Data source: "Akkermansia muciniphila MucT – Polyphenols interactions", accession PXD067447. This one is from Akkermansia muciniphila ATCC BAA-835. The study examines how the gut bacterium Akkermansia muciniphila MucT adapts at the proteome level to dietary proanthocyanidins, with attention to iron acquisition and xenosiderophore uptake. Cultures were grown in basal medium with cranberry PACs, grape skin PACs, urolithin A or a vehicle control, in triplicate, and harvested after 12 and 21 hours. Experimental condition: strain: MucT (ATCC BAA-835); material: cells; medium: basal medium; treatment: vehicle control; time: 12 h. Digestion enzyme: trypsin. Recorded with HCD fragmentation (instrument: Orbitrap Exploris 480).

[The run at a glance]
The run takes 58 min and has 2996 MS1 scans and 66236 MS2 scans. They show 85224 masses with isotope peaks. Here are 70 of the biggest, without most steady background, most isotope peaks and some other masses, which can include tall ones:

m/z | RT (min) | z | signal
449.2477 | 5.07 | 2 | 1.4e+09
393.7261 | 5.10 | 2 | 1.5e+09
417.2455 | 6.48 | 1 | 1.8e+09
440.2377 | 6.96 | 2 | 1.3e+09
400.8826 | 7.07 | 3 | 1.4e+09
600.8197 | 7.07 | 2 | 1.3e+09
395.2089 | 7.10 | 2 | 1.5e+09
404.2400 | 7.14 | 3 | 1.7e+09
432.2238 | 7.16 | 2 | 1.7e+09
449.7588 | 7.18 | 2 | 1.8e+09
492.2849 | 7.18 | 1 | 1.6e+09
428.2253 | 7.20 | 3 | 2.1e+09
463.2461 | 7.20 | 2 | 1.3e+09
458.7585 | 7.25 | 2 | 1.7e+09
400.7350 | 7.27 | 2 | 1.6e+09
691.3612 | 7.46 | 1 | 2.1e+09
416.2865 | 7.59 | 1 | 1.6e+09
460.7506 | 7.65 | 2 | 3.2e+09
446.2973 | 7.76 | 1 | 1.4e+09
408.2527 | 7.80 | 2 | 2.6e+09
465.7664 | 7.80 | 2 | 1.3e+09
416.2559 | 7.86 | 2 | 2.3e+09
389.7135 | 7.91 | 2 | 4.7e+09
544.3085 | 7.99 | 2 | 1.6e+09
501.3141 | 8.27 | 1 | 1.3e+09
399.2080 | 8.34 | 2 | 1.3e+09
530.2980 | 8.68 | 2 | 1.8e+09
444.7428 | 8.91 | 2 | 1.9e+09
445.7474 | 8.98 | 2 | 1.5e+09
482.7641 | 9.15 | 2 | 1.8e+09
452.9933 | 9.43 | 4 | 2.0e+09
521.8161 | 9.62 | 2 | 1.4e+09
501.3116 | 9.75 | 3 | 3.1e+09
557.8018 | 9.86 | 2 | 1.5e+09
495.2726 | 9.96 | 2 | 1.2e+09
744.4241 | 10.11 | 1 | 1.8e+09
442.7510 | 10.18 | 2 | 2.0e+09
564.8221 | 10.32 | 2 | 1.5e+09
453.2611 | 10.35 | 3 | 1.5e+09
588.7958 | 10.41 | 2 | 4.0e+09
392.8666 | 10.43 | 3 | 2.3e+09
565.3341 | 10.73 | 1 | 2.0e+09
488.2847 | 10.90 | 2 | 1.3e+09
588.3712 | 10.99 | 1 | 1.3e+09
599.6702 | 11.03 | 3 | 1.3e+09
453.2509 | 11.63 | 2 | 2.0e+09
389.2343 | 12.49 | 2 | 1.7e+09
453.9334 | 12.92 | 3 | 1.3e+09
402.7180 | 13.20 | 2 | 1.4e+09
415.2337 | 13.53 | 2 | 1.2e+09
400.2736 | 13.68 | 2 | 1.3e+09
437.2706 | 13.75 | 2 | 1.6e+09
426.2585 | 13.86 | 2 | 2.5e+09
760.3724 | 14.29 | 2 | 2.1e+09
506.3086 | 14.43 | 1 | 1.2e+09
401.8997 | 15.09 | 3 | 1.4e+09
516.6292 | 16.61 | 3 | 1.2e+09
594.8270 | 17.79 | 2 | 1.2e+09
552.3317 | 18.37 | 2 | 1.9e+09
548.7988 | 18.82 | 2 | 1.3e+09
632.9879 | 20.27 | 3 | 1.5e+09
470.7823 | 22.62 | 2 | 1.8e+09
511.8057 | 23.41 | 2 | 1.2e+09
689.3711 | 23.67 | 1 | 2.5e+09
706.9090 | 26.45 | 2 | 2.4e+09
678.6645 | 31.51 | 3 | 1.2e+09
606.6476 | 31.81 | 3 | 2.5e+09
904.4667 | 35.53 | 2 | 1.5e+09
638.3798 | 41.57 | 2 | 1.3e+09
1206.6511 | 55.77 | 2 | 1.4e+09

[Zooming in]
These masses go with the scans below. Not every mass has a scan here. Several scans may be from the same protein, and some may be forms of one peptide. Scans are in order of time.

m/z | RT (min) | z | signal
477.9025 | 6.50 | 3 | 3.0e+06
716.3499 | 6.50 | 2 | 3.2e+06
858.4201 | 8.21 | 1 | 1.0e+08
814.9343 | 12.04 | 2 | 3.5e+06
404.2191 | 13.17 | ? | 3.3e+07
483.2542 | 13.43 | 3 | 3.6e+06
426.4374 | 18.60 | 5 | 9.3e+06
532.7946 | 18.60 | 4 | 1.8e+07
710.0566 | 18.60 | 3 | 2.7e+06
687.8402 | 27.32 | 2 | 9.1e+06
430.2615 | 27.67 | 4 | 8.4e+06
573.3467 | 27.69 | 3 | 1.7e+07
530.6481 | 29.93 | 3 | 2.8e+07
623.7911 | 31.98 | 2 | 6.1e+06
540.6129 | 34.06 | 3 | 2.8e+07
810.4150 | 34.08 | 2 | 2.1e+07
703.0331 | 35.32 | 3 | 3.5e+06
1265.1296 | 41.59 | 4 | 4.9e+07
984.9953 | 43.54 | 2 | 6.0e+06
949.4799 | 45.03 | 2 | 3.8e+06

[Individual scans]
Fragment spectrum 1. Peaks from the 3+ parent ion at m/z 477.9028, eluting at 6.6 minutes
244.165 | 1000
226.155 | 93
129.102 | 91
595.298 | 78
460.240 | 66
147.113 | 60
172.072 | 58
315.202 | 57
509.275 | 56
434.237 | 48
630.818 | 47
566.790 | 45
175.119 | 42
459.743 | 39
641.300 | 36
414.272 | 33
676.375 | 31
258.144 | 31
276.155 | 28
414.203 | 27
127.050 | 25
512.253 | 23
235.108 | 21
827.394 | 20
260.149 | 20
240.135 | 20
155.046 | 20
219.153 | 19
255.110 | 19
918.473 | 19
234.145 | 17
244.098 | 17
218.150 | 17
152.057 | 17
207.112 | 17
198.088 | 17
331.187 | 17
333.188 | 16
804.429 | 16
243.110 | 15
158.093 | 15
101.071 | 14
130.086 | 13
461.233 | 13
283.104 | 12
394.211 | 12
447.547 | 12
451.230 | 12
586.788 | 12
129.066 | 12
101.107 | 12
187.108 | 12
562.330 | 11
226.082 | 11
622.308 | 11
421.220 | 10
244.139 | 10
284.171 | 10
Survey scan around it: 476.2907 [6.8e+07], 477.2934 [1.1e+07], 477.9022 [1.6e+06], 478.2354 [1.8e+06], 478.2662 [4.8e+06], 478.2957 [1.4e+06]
Peak identities: 175.119 is y_1, 333.188 is y_3, 434.237 is y_4, 562.330 is y_5, 676.375 is y_6, 804.429 is y_7, 918.473 is y_8, 459.743 is y_8 2+, 509.275 is y_9 2+, 566.790 is y_10 2+, 595.298 is y_11 2+, 630.818 is y_12 2+, 172.072 is b_2, 243.110 is b_3, 158.093 is y_1-NH3, 394.211 is y_7-NH3 2+, 451.230 is y_8-NH3 2+, 586.788 is y_11-NH3 2+, 622.308 is y_12-NH3 2+, 155.046 is b_2-NH3, 226.082 is b_3-NH3, 283.104 is b_4-NH3, 101.071 is Imm-Q, 101.107 is Imm-K
Potential peptides: {"GNAGDVNQNKTTGR": "near certain, 99%"}
Source protein: DUF7088 domain-containing protein (Amuc_0005, B2UL63)

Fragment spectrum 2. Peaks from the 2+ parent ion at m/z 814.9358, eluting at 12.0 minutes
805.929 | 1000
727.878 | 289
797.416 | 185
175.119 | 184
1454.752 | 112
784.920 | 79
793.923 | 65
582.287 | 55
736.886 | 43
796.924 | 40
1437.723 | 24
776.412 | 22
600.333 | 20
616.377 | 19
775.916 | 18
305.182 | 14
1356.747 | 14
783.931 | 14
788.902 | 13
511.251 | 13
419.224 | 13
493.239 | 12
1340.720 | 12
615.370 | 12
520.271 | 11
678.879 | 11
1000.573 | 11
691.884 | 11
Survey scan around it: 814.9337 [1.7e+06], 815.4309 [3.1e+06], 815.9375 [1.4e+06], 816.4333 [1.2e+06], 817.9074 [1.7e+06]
Peak identities: 175.119 is y_1, 1000.573 is b_8, 1454.752 is b_12, 727.878 is b_12 2+, 1437.723 is b_12-NH3, 805.929 is precursor-H2O 2+
Potential peptides: {"FLREQGLRPQNDR": "toss-up, 60%"}
Source protein: DUF7088 domain-containing protein (Amuc_0005, B2UL63), if the peptide is right

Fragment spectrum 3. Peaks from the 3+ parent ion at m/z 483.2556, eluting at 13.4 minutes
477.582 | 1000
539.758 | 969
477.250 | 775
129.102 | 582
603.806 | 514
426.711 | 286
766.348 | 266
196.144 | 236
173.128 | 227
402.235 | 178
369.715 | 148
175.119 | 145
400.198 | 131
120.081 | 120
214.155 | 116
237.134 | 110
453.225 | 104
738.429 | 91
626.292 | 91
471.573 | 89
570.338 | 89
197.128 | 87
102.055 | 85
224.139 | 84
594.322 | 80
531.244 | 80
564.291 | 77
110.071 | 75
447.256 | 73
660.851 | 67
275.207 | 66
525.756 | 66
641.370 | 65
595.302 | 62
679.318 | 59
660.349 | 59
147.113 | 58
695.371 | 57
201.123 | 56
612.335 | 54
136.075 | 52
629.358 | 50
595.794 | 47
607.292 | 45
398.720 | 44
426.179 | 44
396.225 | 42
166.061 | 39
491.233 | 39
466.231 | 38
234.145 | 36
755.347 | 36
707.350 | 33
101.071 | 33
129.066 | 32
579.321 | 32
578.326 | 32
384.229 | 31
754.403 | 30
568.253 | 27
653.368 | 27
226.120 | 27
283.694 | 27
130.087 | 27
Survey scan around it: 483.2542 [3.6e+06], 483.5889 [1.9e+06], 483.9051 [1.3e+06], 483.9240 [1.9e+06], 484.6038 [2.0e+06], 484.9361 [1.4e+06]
Peak identities: 175.119 is y_1, 453.225 is y_3, 568.253 is y_4, 426.711 is y_6 2+, 491.233 is y_7 2+, 539.758 is y_8 2+, 603.806 is y_9 2+, 660.349 is y_10 2+, 531.244 is y_8-NH3 2+, 224.139 is b_2-H2O, 578.326 is b_5-H2O, 101.071 is a_1, 214.155 is a_2, 477.250 is precursor-H2O 3+, 477.582 is precursor-NH3 3+, 102.055 is Imm-E, 120.081 is Imm-F, 660.851 is y_10 2+ isotope
Potential peptides: {"QIKPEQRDFMR": "near certain, 99%"}
Source protein: DUF7088 domain-containing protein (Amuc_0005, B2UL63)
Probably mixed in: VHYPEETFGDKK (3+, m/z 483.90): 147.113 is y_1, 237.134 is b_2, 275.207 is y_2, 400.198 is b_3, 447.256 is y_4, 594.322 is y_5, 626.292 is b_5, 695.371 is y_6

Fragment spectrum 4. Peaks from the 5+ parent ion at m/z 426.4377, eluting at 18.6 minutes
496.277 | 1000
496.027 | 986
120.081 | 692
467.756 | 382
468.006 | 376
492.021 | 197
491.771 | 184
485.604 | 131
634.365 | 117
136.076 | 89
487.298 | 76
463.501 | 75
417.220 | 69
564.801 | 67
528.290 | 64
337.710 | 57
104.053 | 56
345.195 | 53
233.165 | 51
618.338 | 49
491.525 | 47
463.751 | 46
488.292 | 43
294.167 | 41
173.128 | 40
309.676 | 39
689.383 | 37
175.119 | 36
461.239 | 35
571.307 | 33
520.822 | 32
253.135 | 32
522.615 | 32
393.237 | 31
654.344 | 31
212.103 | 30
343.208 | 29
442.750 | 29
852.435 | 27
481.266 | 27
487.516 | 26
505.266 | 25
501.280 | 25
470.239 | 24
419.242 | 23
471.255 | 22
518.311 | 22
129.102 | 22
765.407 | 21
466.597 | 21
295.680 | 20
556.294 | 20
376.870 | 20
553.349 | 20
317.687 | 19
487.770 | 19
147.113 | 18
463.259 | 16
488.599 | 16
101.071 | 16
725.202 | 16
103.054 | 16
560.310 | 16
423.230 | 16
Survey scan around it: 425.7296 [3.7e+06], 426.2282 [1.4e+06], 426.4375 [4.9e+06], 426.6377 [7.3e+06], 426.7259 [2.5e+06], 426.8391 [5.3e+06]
Peak identities: 175.119 is y_1, 419.242 is y_3, 518.311 is y_4, 337.710 is y_5 2+, 564.801 is y_9 2+, 376.870 is y_9 3+, 466.597 is y_11 3+, 485.604 is y_12 3+, 528.290 is y_13 3+, 571.307 is y_14 3+, 501.280 is y_4-NH3, 233.165 is a_2, 101.071 is Imm-Q, 104.053 is Imm-M, 120.081 is Imm-F
Potential peptides: {"FLREQGLRPQNDRVMLR": "near certain, 99%"}
Source protein: DUF7088 domain-containing protein (Amuc_0005, B2UL63)
Probably mixed in: RHPNIAYSMFSRPK (4+, m/z 426.73): 147.113 is y_1, 294.167 is b_2, 487.298 is y_4, 505.266 is b_4, 634.365 is y_5, 689.383 is b_6, 765.407 is y_6, 852.435 is y_7

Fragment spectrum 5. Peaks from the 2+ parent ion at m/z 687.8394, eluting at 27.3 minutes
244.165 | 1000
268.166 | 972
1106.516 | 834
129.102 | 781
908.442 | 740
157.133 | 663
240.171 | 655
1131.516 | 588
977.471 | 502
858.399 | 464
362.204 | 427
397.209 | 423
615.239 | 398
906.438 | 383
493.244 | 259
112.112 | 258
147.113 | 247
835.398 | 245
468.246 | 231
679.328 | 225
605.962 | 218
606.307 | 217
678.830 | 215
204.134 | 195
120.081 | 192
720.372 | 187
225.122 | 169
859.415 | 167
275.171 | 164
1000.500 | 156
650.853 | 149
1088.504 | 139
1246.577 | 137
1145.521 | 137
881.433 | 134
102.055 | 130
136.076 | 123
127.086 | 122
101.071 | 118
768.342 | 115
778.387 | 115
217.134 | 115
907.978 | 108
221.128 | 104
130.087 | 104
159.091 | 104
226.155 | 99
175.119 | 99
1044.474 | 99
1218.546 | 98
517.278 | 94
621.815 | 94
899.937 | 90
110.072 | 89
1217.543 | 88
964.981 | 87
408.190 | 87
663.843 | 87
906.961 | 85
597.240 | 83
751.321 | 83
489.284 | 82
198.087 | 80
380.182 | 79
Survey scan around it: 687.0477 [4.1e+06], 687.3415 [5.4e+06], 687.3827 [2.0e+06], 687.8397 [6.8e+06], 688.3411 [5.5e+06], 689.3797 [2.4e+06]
Peak identities: 147.113 is y_1, 244.165 is y_2, 858.399 is y_7, 1044.474 is y_8, 1145.521 is y_9, 1246.577 is y_10, 517.278 is b_4, 1131.516 is b_9, 129.102 is y_1-H2O, 130.087 is y_1-NH3, 226.155 is y_2-H2O, 489.284 is a_4, 678.830 is precursor-H2O 2+, 679.328 is precursor-NH3 2+, 615.239 is int PWESD, 102.055 is Imm-E, 159.091 is Imm-W
Potential peptides: {"KTTWPWESDPK": "near certain, 99%"}
Source protein: Preprotein translocase, SecE subunit (Amuc_1047, B2UQY8)

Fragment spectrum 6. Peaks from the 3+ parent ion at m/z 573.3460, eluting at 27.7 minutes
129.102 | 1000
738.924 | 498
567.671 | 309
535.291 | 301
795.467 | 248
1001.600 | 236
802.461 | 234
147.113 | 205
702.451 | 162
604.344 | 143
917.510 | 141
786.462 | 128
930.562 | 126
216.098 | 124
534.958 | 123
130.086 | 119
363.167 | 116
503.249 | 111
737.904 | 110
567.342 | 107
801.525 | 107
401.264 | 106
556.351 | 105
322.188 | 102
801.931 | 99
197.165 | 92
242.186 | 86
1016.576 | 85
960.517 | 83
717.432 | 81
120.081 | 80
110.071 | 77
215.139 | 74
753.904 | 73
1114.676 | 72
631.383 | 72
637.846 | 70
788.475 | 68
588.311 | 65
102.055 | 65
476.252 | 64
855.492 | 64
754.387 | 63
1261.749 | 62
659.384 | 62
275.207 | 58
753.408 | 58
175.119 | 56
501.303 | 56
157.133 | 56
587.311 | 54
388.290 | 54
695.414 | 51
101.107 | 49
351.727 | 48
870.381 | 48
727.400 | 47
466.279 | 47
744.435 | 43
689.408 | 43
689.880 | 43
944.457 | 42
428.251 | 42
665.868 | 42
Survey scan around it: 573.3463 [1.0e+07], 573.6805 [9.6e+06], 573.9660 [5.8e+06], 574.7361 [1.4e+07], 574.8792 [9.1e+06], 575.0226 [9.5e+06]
Peak identities: 147.113 is y_1, 275.207 is y_2, 388.290 is y_3, 702.451 is y_6, 351.727 is y_6 2+, 801.525 is y_7, 401.264 is y_7 2+, 930.562 is y_8, 1001.600 is y_9, 501.303 is y_9 2+, 1114.676 is y_10, 1261.749 is y_11, 631.383 is y_11 2+, 695.414 is y_12 2+, 738.924 is y_13 2+, 795.467 is y_14 2+, 242.186 is b_2, 604.344 is b_5, 717.432 is b_6, 788.475 is b_7, 917.510 is b_8, 1016.576 is b_9, 665.868 is b_12 2+, 786.462 is b_14 2+, 129.102 is y_1-H2O, 130.086 is y_1-NH3, 556.351 is y_5-H2O, 587.311 is b_5-NH3, 101.107 is a_1, 567.342 is precursor-H2O 3+, 567.671 is precursor-NH3 3+, 216.098 is int SQ, 363.167 is int SQF, 428.251 is int AEVK, 476.252 is int ISQF, 102.055 is Imm-E, 120.081 is Imm-F
Potential peptides: {"KISQFIAEVKGELKK": "near certain, 99%"}
Source protein: Preprotein translocase, SecE subunit (Amuc_1047, B2UQY8)

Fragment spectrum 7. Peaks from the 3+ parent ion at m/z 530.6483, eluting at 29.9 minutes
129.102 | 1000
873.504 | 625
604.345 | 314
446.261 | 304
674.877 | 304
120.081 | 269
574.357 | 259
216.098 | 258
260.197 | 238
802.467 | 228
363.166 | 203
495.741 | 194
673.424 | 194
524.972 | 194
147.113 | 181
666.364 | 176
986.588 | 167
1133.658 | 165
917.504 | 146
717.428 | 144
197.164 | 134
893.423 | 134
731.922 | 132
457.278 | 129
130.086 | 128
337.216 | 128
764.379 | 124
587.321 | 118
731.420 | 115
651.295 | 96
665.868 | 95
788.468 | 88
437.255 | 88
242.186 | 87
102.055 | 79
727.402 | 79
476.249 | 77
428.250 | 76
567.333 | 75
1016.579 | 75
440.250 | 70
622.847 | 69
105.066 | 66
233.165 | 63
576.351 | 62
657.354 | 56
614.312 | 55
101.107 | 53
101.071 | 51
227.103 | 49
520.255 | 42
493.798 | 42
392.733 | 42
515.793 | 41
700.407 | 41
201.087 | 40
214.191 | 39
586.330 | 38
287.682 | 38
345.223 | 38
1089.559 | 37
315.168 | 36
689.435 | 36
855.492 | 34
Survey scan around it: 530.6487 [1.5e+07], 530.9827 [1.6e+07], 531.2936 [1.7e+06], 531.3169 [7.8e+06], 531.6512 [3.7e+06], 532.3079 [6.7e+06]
Relative to scan 6, this peptide measures about 128.09 Da lighter. The peaks in common include that scan's b_2, b_5, b_6, b_7, b_8, b_9, b_12 2+ and y_1. Shifted by that mass, divided by the ion's charge: that scan's y_3 to 260.197 (y_2 here), y_6 to 574.357 (y_5 here), y_6 2+ to 287.682 (y_5 2+ here), y_7 to 673.424 (y_6 here), y_7 2+ to 337.216 (y_6 2+ here).
Peak identities: 147.113 is y_1, 260.197 is y_2, 446.261 is y_4, 574.357 is y_5, 287.682 is y_5 2+, 673.424 is y_6, 337.216 is y_6 2+, 802.467 is y_7, 873.504 is y_8, 437.255 is y_8 2+, 986.588 is y_9, 493.798 is y_9 2+, 1133.658 is y_10, 567.333 is y_10 2+, 674.877 is y_12 2+, 731.420 is y_13 2+, 242.186 is b_2, 457.278 is b_4, 604.345 is b_5, 717.428 is b_6, 788.468 is b_7, 917.504 is b_8, 1016.579 is b_9, 665.868 is b_12 2+, 129.102 is y_1-H2O, 130.086 is y_1-NH3, 428.250 is y_4-H2O, 392.733 is y_7-H2O 2+, 855.492 is y_8-H2O, 622.847 is y_11-NH3 2+, 666.364 is y_12-NH3 2+, 440.250 is b_4-NH3, 586.330 is b_5-H2O, 587.321 is b_5-NH3, 700.407 is b_6-NH3, 657.354 is b_12-NH3 2+, 101.107 is a_1, 214.191 is a_2, 576.351 is a_5, 689.435 is a_6, 524.972 is precursor-NH3 3+, 201.087 is int AE, 216.098 is int SQ, 315.168 is int KGE, 363.166 is int SQF, 476.249 is int ISQF, 101.071 is Imm-Q, 102.055 is Imm-E, 120.081 is Imm-F, 731.922 is y_13 2+ isotope
Potential peptides: {"KISQFIAEVKGELK": "near certain, 99%"}
Source protein: Preprotein translocase, SecE subunit (Amuc_1047, B2UQY8)

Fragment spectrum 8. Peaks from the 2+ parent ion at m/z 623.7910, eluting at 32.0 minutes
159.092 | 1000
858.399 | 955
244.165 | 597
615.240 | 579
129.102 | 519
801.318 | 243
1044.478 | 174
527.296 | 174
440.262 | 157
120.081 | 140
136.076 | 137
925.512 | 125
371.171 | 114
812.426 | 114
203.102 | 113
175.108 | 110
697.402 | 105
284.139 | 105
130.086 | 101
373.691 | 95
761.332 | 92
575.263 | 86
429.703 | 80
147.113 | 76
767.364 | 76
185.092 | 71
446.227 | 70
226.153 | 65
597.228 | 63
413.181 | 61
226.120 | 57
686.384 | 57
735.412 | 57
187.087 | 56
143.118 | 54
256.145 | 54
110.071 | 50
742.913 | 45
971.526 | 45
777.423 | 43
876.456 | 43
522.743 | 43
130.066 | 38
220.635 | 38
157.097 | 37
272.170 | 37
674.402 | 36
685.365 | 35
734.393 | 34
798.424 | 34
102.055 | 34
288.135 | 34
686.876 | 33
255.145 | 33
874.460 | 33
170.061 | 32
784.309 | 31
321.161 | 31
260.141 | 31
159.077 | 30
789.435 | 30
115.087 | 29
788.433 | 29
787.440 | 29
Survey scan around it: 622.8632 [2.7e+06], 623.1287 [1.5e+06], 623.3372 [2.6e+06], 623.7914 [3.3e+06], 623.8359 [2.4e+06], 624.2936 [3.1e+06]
Against scan 5, this peptide measures about 128.10 Da lighter. The peaks in common include that scan's y_1, y_2, y_7 and y_8.
Peak identities: 147.113 is y_1, 244.165 is y_2, 446.227 is y_4, 575.263 is y_5, 288.135 is y_5 2+, 858.399 is y_7, 429.703 is y_7 2+, 1044.478 is y_8, 522.743 is y_8 2+, 203.102 is b_2, 129.102 is y_1-H2O, 130.086 is y_1-NH3, 226.153 is y_2-H2O, 185.092 is b_2-H2O, 371.171 is b_3-H2O, 175.108 is a_2, 256.145 is int WP-CO, 284.139 is int WP, 413.181 is int PWE, 615.240 is int PWESD, 102.055 is Imm-E, 159.092 is Imm-W
Potential peptides: {"TTWPWESDPK": "near certain, 99%"}
Source protein: Preprotein translocase, SecE subunit (Amuc_1047, B2UQY8)
Probably mixed in: KMFEDNKLLGNFKLDGISPAPR (4+, m/z 623.33): 260.141 is b_2, 272.170 is y_2, 440.262 is y_4, 527.296 is y_5, 697.402 is y_7, 812.426 is y_8, 925.512 is y_9

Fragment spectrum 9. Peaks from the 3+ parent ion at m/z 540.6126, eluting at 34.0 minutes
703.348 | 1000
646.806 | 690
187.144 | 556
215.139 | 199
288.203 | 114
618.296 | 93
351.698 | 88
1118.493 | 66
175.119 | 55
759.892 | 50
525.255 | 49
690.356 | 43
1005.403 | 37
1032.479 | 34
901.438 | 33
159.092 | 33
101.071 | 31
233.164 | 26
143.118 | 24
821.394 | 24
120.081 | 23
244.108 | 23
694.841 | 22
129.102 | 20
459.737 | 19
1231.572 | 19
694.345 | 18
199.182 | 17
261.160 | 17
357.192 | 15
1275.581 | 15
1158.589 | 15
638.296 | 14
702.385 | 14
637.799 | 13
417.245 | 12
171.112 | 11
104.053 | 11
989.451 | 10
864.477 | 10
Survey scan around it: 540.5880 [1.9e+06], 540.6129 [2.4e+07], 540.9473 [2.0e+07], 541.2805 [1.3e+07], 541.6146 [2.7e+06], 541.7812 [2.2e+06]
Peak identities: 175.119 is y_1, 288.203 is y_2, 417.245 is y_3, 702.385 is y_5, 351.698 is y_5 2+, 459.737 is y_7 2+, 525.255 is y_8 2+, 618.296 is y_9 2+, 646.806 is y_10 2+, 703.348 is y_11 2+, 759.892 is y_12 2+, 215.139 is b_2, 901.438 is y_7-NH3, 1032.479 is y_8-NH3, 1275.581 is y_10-NH3, 637.799 is y_10-H2O 2+, 638.296 is y_10-NH3 2+, 694.345 is y_11-H2O 2+, 694.841 is y_11-NH3 2+, 187.144 is a_2, 143.118 is int IG-CO, 171.112 is int IG, 244.108 is int GW, 357.192 is int IGW, 104.053 is Imm-M, 159.092 is Imm-W
Potential peptides: {"TLIGWMTDREELR": "near certain, 99%"}
Source protein: DUF7088 domain-containing protein (Amuc_0005, B2UL63)

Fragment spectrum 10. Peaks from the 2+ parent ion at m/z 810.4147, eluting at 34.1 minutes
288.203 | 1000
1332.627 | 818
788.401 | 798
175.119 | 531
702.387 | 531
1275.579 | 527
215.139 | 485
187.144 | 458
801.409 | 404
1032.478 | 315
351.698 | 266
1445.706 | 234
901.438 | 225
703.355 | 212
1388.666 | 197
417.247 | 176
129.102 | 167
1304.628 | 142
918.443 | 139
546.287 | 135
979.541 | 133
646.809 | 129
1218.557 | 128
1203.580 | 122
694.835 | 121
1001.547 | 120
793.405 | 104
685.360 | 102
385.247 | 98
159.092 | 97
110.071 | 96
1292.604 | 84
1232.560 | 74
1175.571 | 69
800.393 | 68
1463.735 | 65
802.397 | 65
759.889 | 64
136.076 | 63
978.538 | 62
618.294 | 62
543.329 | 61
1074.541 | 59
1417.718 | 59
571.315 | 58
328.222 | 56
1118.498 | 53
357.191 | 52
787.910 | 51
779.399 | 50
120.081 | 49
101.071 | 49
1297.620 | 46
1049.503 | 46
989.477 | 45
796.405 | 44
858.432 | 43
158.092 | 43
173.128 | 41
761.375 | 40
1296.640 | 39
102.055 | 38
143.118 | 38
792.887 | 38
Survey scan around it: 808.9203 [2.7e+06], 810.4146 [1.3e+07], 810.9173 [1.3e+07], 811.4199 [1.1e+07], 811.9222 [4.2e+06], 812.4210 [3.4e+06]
Same neutral mass as scan 9, at another charge and at about the same time. Recurring here: scan 9's y_1, y_2, y_3, y_5, y_9 2+, y_10 2+, y_11 2+ and y_12 2+.
Peak identities: 175.119 is y_1, 288.203 is y_2, 417.247 is y_3, 546.287 is y_4, 702.387 is y_5, 1049.503 is y_8, 618.294 is y_9 2+, 1292.604 is y_10, 646.809 is y_10 2+, 703.355 is y_11 2+, 759.889 is y_12 2+, 215.139 is b_2, 328.222 is b_3, 385.247 is b_4, 918.443 is b_8, 1074.541 is b_9, 1203.580 is b_10, 1332.627 is b_11, 1445.706 is b_12, 158.092 is y_1-NH3, 685.360 is y_5-NH3, 800.393 is y_6-NH3, 901.438 is y_7-NH3, 1032.478 is y_8-NH3, 1218.557 is y_9-NH3, 1275.579 is y_10-NH3, 1388.666 is y_11-NH3, 694.835 is y_11-NH3 2+, 187.144 is a_2, 1304.628 is a_11, 1417.718 is a_12, 801.409 is precursor-H2O 2+, 357.191 is int IGW, 102.055 is Imm-E, 159.092 is Imm-W
Potential peptides: {"TLIGWMTDREELR": "near certain, 99%"}
Source protein: DUF7088 domain-containing protein (Amuc_0005, B2UL63)

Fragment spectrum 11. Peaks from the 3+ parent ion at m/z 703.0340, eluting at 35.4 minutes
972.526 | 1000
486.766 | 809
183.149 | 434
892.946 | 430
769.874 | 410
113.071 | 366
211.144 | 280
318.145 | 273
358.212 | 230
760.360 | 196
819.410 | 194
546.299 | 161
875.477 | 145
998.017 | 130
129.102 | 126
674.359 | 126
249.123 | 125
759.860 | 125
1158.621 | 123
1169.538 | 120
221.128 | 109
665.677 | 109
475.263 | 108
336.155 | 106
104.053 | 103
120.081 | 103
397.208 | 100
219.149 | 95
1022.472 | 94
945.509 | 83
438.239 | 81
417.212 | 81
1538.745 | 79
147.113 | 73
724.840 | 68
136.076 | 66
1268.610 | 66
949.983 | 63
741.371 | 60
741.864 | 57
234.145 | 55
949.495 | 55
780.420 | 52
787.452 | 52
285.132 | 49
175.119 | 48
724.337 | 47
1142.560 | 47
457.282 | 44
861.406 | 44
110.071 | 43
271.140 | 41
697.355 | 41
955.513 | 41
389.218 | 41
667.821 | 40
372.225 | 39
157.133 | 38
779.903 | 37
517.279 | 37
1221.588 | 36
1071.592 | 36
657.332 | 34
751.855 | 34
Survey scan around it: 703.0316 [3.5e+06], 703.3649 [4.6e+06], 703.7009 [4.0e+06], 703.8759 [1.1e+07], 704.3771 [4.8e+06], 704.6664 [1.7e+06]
Peak identities: no assignments
Potential peptides: none found

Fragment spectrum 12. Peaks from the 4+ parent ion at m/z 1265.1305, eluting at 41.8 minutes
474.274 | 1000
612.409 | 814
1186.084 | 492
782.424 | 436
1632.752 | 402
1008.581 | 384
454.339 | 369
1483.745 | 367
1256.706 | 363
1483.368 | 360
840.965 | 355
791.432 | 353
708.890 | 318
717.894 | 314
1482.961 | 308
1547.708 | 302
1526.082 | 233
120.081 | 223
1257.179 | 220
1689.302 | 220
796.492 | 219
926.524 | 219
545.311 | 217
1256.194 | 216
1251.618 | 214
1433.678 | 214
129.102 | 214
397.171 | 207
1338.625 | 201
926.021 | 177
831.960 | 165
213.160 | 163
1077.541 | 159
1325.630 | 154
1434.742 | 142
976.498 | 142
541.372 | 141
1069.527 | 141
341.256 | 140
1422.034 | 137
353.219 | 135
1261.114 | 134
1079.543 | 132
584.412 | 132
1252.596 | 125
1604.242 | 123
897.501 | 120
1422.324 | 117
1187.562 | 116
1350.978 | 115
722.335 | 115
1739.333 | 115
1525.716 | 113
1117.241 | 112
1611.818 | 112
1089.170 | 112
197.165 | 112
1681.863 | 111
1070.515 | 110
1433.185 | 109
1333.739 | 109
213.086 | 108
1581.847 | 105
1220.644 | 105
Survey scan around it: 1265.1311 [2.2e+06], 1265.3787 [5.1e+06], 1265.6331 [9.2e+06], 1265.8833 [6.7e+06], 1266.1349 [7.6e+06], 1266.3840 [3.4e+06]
Peak identities: no assignments
Potential peptides: unidentified

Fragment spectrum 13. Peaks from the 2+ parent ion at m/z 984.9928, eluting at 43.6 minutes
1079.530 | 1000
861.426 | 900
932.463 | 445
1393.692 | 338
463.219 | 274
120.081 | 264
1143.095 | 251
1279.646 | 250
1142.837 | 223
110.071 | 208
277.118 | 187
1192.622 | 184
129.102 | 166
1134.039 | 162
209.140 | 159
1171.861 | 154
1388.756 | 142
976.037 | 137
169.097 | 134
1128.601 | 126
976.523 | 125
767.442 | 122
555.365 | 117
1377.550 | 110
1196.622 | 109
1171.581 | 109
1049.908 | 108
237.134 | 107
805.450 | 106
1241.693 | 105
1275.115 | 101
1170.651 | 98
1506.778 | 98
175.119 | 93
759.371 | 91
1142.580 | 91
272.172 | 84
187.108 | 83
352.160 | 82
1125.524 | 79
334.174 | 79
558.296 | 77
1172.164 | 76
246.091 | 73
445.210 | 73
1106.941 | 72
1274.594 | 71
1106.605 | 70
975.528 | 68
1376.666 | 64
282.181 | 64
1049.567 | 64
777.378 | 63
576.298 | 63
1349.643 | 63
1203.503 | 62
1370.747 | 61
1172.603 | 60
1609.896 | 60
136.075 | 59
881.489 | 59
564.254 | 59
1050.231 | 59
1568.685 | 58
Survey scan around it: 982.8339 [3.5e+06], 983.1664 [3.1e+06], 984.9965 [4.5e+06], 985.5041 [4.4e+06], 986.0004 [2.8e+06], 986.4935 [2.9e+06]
Peak identities: 175.119 is y_1, 564.254 is y_4, 861.426 is y_7, 932.463 is y_8, 1079.530 is y_9, 1192.622 is y_10, 1279.646 is y_11, 1393.692 is y_12, 1506.778 is y_13, 187.108 is b_2, 334.174 is b_3, 463.219 is b_4, 576.298 is b_5, 777.378 is b_7, 1376.666 is y_12-NH3, 169.097 is b_2-H2O, 445.210 is b_4-H2O, 558.296 is b_5-H2O, 759.371 is b_7-H2O, 277.118 is int FE, 120.081 is Imm-F
Potential peptides: {"SVFEINSIFAPSLNC(pam)TR": "likely, 70%"}
Source protein: DUF7088 domain-containing protein (Amuc_0005, B2UL63), if the peptide is right

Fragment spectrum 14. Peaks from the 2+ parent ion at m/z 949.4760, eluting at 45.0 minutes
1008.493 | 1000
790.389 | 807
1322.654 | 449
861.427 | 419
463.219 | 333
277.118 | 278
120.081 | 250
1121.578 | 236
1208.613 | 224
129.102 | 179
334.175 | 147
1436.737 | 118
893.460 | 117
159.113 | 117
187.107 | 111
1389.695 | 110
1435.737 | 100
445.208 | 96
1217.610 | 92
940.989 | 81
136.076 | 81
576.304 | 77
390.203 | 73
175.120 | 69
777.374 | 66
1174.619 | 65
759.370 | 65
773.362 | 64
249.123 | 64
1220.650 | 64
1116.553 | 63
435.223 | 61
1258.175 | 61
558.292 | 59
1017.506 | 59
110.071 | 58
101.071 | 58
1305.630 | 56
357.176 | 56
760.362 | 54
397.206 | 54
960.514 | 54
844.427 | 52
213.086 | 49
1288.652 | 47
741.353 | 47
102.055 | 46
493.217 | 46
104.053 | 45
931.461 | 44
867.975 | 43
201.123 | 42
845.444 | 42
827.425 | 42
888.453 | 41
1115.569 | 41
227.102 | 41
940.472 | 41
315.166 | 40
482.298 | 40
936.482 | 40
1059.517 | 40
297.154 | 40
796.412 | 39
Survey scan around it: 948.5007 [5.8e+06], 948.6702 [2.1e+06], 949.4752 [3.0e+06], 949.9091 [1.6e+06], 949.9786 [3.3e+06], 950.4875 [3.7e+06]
Peak identities: 175.120 is y_1, 493.217 is y_4, 790.389 is y_7, 861.427 is y_8, 1008.493 is y_9, 1121.578 is y_10, 1208.613 is y_11, 1322.654 is y_12, 1435.737 is y_13, 187.107 is b_2, 334.175 is b_3, 463.219 is b_4, 576.304 is b_5, 777.374 is b_7, 773.362 is y_7-NH3, 1305.630 is y_12-NH3, 445.208 is b_4-H2O, 558.292 is b_5-H2O, 759.370 is b_7-H2O, 159.113 is a_2, 435.223 is a_4, 940.472 is precursor-H2O 2+, 201.123 is int SI, 249.123 is int FE-CO, 277.118 is int FE, 297.154 is int INS-H2O, 315.166 is int INS, 357.176 is int EIN, 390.203 is int FEI, 102.055 is Imm-E, 120.081 is Imm-F, 1436.737 is y_13 isotope
Potential peptides: {"SVFEINSIFAPSLNCTR": "near certain, 99%"}
Source protein: DUF7088 domain-containing protein (Amuc_0005, B2UL63)

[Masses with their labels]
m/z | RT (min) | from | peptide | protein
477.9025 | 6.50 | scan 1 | GNAGDVNQNKTTGR | DUF7088 domain-containing protein (B2UL63)
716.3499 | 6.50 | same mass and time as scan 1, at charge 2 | GNAGDVNQNKTTGR | DUF7088 domain-containing protein (B2UL63)
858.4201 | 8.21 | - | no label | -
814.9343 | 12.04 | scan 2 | FLREQGLRPQNDR (uncertain) | DUF7088 domain-containing protein (B2UL63), if the peptide is right
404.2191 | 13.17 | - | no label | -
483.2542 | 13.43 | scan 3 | QIKPEQRDFMR | DUF7088 domain-containing protein (B2UL63)
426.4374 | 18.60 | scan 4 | FLREQGLRPQNDRVMLR | DUF7088 domain-containing protein (B2UL63)
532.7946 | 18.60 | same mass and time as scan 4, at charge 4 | FLREQGLRPQNDRVMLR | DUF7088 domain-containing protein (B2UL63)
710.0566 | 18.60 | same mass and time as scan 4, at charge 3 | FLREQGLRPQNDRVMLR | DUF7088 domain-containing protein (B2UL63)
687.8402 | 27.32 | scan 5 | KTTWPWESDPK | Preprotein translocase, SecE subunit (B2UQY8)
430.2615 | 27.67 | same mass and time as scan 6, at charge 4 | KISQFIAEVKGELKK | Preprotein translocase, SecE subunit (B2UQY8)
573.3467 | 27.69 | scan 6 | KISQFIAEVKGELKK | Preprotein translocase, SecE subunit (B2UQY8)
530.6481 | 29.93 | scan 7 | KISQFIAEVKGELK | Preprotein translocase, SecE subunit (B2UQY8)
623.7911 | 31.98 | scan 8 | TTWPWESDPK | Preprotein translocase, SecE subunit (B2UQY8)
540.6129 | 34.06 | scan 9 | TLIGWMTDREELR | DUF7088 domain-containing protein (B2UL63)
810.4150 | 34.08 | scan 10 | TLIGWMTDREELR | DUF7088 domain-containing protein (B2UL63)
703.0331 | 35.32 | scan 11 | no label | -
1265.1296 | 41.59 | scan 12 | no label | -
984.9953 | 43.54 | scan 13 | SVFEINSIFAPSLNC(pam)TR (uncertain) | DUF7088 domain-containing protein (B2UL63), if the peptide is right
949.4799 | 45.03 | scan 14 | SVFEINSIFAPSLNCTR | DUF7088 domain-containing protein (B2UL63)

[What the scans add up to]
- Scans 1, 3, 4, 9, 10 and 14: 5 peptides of DUF7088 domain-containing protein (Amuc_0005, B2UL63). These scans cover residues 314-330, 336-352, 426-439 and 453-476 of its 523 residues. Scans 2 and 13 may belong here too.
- Scans 5, 6, 7 and 8: 4 peptides of Preprotein translocase, SecE subunit (Amuc_1047, B2UQY8). These scans cover residues 4-28 of its 75 residues.